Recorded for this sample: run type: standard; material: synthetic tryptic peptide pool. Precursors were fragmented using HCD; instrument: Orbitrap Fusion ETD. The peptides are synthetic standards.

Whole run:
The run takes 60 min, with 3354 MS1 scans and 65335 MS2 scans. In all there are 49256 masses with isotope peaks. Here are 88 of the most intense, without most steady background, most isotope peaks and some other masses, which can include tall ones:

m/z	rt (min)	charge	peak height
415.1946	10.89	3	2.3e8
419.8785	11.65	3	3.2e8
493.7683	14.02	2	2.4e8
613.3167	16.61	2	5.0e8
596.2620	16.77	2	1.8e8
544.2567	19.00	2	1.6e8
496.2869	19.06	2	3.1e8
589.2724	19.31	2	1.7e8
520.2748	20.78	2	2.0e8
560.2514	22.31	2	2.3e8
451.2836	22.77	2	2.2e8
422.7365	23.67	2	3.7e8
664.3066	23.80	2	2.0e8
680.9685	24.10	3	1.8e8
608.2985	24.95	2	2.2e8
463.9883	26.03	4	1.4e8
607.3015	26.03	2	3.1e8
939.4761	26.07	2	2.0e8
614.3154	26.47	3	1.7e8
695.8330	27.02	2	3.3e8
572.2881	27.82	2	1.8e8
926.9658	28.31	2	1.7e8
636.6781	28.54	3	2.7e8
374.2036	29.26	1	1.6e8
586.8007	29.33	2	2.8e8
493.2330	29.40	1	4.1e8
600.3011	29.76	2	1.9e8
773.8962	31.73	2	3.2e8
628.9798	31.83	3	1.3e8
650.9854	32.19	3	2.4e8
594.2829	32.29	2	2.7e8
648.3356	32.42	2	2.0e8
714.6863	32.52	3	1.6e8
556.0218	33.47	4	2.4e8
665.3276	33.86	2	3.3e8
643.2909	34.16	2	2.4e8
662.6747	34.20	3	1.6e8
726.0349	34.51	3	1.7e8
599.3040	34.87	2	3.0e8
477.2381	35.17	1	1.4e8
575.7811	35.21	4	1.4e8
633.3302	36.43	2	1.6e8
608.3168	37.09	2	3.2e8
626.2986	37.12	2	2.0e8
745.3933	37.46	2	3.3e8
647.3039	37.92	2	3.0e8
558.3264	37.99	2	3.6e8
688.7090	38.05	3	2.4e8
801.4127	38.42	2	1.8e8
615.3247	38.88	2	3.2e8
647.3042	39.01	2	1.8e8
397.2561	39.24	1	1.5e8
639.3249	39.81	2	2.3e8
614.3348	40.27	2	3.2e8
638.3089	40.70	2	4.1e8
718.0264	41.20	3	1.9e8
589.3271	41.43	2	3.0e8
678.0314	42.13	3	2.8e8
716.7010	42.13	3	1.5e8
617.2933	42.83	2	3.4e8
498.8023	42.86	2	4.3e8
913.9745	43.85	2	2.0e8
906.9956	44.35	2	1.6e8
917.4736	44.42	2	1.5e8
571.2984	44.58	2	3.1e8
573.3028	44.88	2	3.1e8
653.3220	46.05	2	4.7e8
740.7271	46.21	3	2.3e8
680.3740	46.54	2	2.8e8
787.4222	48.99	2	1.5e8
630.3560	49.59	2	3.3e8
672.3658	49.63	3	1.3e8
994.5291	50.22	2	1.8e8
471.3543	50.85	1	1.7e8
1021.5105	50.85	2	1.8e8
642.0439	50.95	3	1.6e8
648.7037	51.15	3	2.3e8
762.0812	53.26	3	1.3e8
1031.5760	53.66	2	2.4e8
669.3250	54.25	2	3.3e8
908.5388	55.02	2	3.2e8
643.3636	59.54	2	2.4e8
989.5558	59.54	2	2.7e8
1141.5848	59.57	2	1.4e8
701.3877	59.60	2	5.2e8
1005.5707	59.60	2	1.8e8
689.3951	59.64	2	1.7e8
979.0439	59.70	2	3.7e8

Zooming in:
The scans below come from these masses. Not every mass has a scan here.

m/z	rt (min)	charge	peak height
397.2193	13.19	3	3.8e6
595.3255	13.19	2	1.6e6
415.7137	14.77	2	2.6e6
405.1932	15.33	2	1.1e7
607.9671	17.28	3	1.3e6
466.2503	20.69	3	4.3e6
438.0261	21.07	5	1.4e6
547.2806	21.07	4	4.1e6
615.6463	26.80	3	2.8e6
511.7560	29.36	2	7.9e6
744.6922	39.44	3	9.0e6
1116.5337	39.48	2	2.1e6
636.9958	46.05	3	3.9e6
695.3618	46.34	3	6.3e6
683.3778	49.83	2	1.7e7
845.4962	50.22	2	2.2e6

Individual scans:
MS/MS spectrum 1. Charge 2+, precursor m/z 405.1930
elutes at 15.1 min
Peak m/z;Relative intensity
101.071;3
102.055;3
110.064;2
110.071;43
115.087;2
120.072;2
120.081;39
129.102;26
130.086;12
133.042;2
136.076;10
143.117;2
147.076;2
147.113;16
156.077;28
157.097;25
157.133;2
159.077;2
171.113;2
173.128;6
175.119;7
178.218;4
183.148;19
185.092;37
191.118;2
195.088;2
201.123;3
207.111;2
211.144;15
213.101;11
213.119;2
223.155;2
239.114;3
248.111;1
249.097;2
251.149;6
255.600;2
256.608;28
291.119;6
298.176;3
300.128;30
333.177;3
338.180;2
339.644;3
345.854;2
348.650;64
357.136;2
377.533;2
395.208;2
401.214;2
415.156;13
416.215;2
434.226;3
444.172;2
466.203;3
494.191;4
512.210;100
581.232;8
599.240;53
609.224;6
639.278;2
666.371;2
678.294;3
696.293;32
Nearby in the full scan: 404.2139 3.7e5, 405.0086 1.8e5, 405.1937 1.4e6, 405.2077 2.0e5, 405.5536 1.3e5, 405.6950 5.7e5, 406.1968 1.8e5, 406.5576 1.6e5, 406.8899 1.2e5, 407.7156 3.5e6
Suggested sequence: LPSPDSGH
ID confidence: 99%
Competing matches: none
Fragment assignments:
mz,ion
512.21,y5
348.65,y7^2
599.24,y6
110.07,imm(H)
185.09,int(PS)
696.29,y7
300.13,y3
156.08,y1
256.61,y5^2
157.10,int(PS-28)
183.15,a2
211.14,b2
415.16,y4
213.10,y2
581.23,y6-18
291.12,y6-18^2
339.64,y7-18^2
298.18,b3
357.14,int(PDSG)
195.09,y2-18

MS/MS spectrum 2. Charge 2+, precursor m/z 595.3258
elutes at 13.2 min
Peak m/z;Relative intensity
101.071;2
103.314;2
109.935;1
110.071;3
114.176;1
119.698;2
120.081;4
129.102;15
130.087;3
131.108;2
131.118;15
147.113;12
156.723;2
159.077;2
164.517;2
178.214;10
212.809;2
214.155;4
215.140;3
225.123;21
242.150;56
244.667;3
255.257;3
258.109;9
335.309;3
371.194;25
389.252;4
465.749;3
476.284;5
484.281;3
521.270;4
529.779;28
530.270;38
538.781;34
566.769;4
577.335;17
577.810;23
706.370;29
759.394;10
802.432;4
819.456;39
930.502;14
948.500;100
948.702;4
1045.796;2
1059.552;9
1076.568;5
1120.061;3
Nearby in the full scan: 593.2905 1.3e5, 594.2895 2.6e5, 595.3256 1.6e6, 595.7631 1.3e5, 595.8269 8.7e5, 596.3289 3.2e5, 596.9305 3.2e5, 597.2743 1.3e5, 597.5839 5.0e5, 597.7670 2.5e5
Suggested sequence: IQELETSNKK
ID confidence: 99%
Competing matches: none
Fragment assignments:
mz,ion
948.50,y8
242.15,b2
819.46,y7
530.27,y9-17^2
538.78,y9^2
706.37,y6
529.78,y9-18^2
371.19,b3
225.12,b2-17
577.34,y5
129.10,y1-18
930.50,y8-18
147.11,y1
1059.55,y9-17
258.11,int(QE)
1076.57,y9
476.28,y4
214.16,a2
389.25,y3
802.43,y7-17
484.28,b4
465.75,y8-18^2
130.09,y1-17
101.07,imm(Q)

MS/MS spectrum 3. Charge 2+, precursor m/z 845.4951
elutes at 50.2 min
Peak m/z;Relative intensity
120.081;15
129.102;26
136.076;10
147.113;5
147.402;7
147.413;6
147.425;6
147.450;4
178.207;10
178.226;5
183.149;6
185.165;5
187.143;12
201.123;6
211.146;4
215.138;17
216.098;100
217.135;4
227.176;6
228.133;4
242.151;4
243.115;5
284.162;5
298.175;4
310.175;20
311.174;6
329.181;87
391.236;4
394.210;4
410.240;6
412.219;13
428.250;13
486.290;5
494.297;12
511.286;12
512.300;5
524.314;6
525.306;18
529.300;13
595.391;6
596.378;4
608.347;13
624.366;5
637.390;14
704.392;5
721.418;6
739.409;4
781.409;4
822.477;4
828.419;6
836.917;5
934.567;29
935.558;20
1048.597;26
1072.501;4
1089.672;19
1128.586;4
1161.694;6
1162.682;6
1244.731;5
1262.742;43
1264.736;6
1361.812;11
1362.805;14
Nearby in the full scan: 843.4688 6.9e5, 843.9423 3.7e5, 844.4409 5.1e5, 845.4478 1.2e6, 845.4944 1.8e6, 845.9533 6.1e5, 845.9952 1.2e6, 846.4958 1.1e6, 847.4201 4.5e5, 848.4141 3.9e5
Suggested sequence: TNLVTINPSIITLKY
ID confidence: 99%
Competing matches: none
Fragment assignments:
mz,ion
216.10,b2
329.18,b3
1262.74,y11
934.57,y8
1048.60,y9
935.56,y8+i
310.18,y2
215.14,int(TI)
637.39,y5
1362.81,b13-18
412.22,int(INPS)
529.30,b5
428.25,b4
511.29,b5-18
187.14,int(TI-28)
1361.81,y12
136.08,imm(Y)
201.12,int(VT)
227.18,int(II)
524.31,y4
311.17,b3-18
1162.68,y10+i
1161.69,y10
410.24,b4-18
624.37,b6-18
1244.73,y11-18
298.18,int(PSI)
228.13,int(NL)
739.41,b7-17

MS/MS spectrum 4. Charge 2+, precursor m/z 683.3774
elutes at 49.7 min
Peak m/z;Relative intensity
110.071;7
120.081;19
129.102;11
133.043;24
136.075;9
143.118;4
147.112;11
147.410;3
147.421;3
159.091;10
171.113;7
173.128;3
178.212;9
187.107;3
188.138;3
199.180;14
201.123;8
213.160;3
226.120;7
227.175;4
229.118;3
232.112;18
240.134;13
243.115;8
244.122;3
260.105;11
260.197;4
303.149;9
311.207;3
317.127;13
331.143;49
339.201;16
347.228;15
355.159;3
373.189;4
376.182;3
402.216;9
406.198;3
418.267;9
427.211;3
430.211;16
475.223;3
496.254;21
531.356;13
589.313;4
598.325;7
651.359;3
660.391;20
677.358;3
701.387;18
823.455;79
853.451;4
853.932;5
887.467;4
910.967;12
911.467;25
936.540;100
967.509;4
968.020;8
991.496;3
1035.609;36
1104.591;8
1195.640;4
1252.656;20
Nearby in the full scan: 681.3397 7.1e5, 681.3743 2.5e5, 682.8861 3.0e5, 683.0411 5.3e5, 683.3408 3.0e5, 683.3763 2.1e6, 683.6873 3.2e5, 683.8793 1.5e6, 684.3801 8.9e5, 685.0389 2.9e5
Suggested sequence: LGC[+57.0215]VLYELASLK
ID confidence: 99%
Competing matches: none
Fragment assignments:
mz,ion
936.54,y8
823.46,y7
331.14,b3
1035.61,y9
133.04,imm(C(cam))
1252.66,y11
660.39,y6
232.11,int(C[+57.0215]V-28)
430.21,b4
347.23,y3
317.13,int(GC[+57.0215]V)
531.36,y5
129.10,y1-18
147.11,y1
260.11,int(C[+57.0215]V)
418.27,y4
136.08,imm(Y)
402.22,a4
303.15,a3
201.12,int(SL)
598.33,y10^2
171.11,b2
260.20,y2
589.31,y10-18^2
1195.64,y10
373.19,int(C[+57.0215]VL)
143.12,a2
406.20,int(LYE)
173.13,int(SL-28)
213.16,int(VL)

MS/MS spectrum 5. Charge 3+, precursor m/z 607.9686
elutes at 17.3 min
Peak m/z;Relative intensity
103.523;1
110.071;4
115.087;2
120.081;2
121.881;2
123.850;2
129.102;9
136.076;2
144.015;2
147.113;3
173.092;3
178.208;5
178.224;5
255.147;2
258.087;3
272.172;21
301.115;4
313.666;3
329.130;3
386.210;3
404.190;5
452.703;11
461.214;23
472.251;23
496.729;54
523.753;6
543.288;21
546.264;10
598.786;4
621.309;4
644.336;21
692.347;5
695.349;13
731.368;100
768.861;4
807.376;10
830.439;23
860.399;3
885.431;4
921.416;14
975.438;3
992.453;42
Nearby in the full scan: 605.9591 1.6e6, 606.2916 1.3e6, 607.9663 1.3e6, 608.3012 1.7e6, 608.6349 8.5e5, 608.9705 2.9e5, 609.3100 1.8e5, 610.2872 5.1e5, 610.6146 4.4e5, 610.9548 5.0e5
Suggested sequence: AHNQVAADNAVSTAAEPR
ID confidence: 99%
Competing matches: none
Fragment assignments:
mz,ion
731.37,y7
496.73,b10^2
992.45,b10
461.21,b9^2
830.44,y8
472.25,y4
543.29,y5
272.17,y2
644.34,y6
921.42,b9
452.70,b9-17^2
807.38,b8
546.26,b11^2
692.35,b7
404.19,b8^2
301.12,int(ADN)
621.31,b6
110.07,imm(H)
313.67,y6-18^2
173.09,int(TA)
255.15,y2-17

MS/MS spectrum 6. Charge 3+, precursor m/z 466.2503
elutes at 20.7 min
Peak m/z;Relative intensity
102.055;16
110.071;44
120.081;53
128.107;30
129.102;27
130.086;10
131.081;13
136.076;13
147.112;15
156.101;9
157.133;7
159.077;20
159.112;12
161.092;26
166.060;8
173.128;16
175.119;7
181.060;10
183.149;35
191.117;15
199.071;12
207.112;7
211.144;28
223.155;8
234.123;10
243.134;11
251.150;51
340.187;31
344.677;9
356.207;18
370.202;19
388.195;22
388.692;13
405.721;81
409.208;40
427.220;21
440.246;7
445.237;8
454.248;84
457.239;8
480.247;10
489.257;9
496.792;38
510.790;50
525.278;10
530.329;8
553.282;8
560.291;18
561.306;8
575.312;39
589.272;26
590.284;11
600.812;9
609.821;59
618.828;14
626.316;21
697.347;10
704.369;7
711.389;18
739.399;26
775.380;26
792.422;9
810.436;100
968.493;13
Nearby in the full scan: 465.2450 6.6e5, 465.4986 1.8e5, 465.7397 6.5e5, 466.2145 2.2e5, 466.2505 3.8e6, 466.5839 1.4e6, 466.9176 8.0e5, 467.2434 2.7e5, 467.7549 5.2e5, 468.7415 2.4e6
Suggested sequence: LHHTHIAPLESAA
ID confidence: 99%
Competing matches: none
Fragment assignments:
mz,ion
810.44,b7
454.25,b8^2
405.72,b7^2
609.82,b11-18^2
251.15,b2
510.79,b9^2
110.07,imm(H)
575.31,b10^2
183.15,int(PL-28)
340.19,int(PLE)
211.14,int(PL)
739.40,b6
161.09,y2
427.22,int(PLES)
626.32,b5
159.08,int(SA)
370.20,b6^2
102.06,imm(E)
618.83,b11^2
131.08,int(SA-28)
243.13,int(LE)
489.26,b4
792.42,b7-18
223.16,a2

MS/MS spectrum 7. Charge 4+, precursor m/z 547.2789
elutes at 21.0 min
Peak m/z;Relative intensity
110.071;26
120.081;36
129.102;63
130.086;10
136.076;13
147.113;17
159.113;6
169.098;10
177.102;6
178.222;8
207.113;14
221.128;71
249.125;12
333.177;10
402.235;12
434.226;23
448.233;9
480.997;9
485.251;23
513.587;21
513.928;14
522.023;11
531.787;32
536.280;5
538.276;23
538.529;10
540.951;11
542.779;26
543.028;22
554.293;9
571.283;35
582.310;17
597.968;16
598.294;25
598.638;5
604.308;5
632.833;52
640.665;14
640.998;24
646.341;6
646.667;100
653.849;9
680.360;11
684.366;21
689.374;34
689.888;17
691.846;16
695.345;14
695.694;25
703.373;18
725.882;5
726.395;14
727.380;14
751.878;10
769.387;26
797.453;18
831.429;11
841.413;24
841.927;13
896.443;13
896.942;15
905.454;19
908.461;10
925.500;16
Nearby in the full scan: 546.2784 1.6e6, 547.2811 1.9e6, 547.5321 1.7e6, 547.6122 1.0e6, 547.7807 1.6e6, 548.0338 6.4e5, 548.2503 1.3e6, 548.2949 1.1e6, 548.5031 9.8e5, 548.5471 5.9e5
Suggested sequence: TFKQGSC[+57.0215]LTTHQIIHTGEK
ID confidence: 99%
Competing matches: none
Fragment assignments:
mz,ion
646.67,y17^3
221.13,a2
129.10,y1-18
632.83,y11^2
120.08,imm(F)
571.28,y5
689.37,y12^2
531.79,y9^2
542.78,precursor-18^4
110.07,imm(H)
769.39,y13^2
695.69,y18^3
841.41,y15^2
485.25,y17^4
434.23,y4
543.03,precursor-17^4
684.37,y6
905.45,y16^2
797.45,y7
582.31,y10^2
147.11,y1
925.50,y8
896.94,y16-17^2
695.35,b12^2
841.93,y15^2+i
896.44,y16-18^2
249.13,b2
522.02,y18^4
680.36,y12-18^2
130.09,y1-17
751.88,b13^2
333.18,y3

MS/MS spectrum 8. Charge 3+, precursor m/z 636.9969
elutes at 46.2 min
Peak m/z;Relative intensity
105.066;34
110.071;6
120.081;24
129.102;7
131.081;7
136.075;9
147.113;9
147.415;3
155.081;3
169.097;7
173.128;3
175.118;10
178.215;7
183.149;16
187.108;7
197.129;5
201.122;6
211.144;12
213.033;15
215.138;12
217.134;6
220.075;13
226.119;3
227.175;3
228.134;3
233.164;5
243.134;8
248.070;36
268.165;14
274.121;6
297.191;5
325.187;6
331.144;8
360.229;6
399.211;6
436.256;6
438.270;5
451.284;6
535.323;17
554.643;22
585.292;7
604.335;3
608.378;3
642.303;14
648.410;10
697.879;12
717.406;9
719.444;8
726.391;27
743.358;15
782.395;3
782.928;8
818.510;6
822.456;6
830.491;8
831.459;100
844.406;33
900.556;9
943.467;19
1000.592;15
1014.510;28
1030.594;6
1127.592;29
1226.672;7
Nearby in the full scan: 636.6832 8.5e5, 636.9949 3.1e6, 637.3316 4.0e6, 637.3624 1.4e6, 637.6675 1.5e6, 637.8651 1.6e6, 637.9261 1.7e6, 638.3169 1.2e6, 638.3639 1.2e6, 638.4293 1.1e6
Suggested sequence: C[+57.0215]PLGSPAVLAVTTGWSHR
ID confidence: 98%
Competing matches: none
Fragment assignments:
mz,ion
844.41,y7
1127.59,y10
1014.51,y9
943.47,y8
743.36,y6
642.30,y5
268.17,int(PLG)
697.88,y13^2
175.12,y1
331.14,int(GWS)
585.29,y4
1226.67,y11
110.07,imm(H)
399.21,y3
782.40,b8

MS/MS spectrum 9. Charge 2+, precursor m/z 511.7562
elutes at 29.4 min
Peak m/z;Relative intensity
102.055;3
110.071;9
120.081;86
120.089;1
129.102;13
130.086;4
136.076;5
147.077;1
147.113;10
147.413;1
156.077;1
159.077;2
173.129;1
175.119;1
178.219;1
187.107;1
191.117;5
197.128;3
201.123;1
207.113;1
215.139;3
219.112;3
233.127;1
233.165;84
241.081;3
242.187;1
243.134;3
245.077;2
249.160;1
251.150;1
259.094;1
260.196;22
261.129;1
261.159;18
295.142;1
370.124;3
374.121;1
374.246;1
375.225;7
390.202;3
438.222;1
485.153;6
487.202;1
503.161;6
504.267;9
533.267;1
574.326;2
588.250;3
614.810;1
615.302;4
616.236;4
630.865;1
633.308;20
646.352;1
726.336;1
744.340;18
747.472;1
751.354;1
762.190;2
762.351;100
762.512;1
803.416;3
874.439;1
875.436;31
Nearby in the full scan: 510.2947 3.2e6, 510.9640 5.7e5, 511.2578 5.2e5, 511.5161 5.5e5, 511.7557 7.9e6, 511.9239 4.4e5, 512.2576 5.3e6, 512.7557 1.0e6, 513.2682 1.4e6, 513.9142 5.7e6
Suggested sequence: FLEEEDLK
ID confidence: 99%
Competing matches: none
Fragment assignments:
mz,ion
762.35,y6
120.08,imm(F)
233.17,a2
875.44,y7
260.20,y2
633.31,y5
261.16,b2
744.34,y6-18
129.10,y1-18
147.11,y1
504.27,y4
375.23,y3
503.16,int(EEED)
615.30,y5-18
130.09,y1-17
215.14,int(LE-28)
241.08,int(EE-18)
243.13,int(LE)
102.06,imm(E)
390.20,b3
245.08,int(ED)
374.12,int(EED)
242.19,y2-18
259.09,int(EE)
438.22,y7^2
487.20,int(EEDL)

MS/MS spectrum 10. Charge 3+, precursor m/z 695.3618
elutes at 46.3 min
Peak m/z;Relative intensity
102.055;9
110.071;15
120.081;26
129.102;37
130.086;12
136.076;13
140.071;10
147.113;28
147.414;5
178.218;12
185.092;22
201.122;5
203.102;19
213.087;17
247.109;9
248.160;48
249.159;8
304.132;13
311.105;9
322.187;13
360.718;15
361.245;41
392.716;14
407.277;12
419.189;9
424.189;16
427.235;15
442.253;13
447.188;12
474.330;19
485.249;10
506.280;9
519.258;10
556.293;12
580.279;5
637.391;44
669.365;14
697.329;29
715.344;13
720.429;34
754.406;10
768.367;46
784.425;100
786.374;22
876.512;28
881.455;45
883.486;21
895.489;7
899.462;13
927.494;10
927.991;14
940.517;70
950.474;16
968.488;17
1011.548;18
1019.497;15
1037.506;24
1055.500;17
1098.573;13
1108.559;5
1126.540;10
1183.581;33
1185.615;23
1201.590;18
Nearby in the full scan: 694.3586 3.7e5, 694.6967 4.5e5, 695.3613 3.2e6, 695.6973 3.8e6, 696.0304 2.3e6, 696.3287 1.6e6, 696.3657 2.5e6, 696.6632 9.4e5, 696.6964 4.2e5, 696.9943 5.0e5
Suggested sequence: ETSFIHAISSAGVM[+15.9949]YIITK
ID confidence: 99%
Competing matches: none
Fragment assignments:
mz,ion
784.43,y6
940.52,y8
248.16,y2
768.37,b7-18
881.46,b8-18
637.39,y5
361.25,y3
129.10,y1-18
720.43,y6-64
1183.58,b12-18
697.33,b6-18
876.51,y8-64
147.11,y1
120.08,imm(F)
1185.62,y11
786.37,b7
883.49,y7
474.33,y4
203.10,a2
1011.55,y9
1201.59,b12
968.49,b9-18
213.09,b2-18
424.19,int(M[+15.9949]YI)
360.72,y6-64^2
110.07,imm(H)
927.99,y17^2+i
392.72,y6^2
136.08,imm(Y)
442.25,y7^2
304.13,int(GVM[+15.9949])
715.34,b6
899.46,b8
322.19,int(IHA)
1098.57,y10
130.09,y1-17
447.19,b4-18
1126.54,b11-18
485.25,int(SFIH)
927.49,y17^2
311.11,int(M[+15.9949]Y)
102.06,a1
506.28,y9^2
247.11,int(VM[+15.9949])
249.16,y2+i
895.49,y17-64^2
201.12,int(IS)

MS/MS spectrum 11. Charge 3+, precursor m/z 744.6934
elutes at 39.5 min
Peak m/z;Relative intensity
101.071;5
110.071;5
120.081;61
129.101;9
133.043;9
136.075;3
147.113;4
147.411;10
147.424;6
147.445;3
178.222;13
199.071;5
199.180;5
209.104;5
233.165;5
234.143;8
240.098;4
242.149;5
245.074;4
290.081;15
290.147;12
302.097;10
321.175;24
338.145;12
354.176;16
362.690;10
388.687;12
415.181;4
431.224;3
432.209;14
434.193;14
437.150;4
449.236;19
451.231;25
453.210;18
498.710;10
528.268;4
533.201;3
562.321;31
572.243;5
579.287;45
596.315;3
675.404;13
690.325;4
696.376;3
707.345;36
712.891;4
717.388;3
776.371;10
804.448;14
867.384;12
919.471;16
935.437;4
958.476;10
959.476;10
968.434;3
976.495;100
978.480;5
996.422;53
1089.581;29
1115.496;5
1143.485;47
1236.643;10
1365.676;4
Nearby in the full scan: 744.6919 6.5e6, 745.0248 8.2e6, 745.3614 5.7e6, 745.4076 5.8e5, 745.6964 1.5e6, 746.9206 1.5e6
Suggested sequence: HAELQQC[+57.0215]EFLGDEILQSSK
ID confidence: 99%
Competing matches: none
Fragment assignments:
mz,ion
976.50,y9
120.08,imm(F)
996.42,b8
1143.49,b9
579.29,b5
707.35,b6
562.32,y5
1089.58,y10
451.23,b4
321.18,y3
449.24,y4
919.47,y8
354.18,b6^2
290.08,int(C[+57.0215]E)
432.21,y4-17
434.19,b7^2
804.45,y7
675.40,y6
867.38,b7
290.15,b5^2
338.15,b3
1236.64,y11
959.48,y9-17
958.48,y9-18
302.10,int(GDE)
498.71,b8^2
133.04,imm(C(cam))
129.10,y1-18
234.14,y2
101.07,imm(Q)
572.24,b9^2
110.07,imm(H)
242.15,int(LQ)
1115.50,a9
209.10,b2
147.11,y1
690.33,b6-17
1365.68,y12
437.15,int(C[+57.0215]EF)
415.18,int(LGDE)
245.07,int(DE)
968.43,a8
431.22,y4-18

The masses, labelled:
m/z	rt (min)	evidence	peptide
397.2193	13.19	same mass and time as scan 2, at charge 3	IQELETSNKK
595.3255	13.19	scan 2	IQELETSNKK
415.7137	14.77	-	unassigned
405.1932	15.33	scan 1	LPSPDSGH
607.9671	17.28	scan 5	AHNQVAADNAVSTAAEPR
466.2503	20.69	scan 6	LHHTHIAPLESAA
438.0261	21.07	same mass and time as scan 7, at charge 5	TFKQGSC[+57.0215]LTTHQIIHTGEK
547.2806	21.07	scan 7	TFKQGSC[+57.0215]LTTHQIIHTGEK
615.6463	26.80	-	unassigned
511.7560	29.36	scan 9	FLEEEDLK
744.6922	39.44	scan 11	HAELQQC[+57.0215]EFLGDEILQSSK
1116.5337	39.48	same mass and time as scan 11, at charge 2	HAELQQC[+57.0215]EFLGDEILQSSK
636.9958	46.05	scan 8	C[+57.0215]PLGSPAVLAVTTGWSHR
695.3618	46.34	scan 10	ETSFIHAISSAGVM[+15.9949]YIITK
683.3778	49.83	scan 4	LGC[+57.0215]VLYELASLK
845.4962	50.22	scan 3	TNLVTINPSIITLKY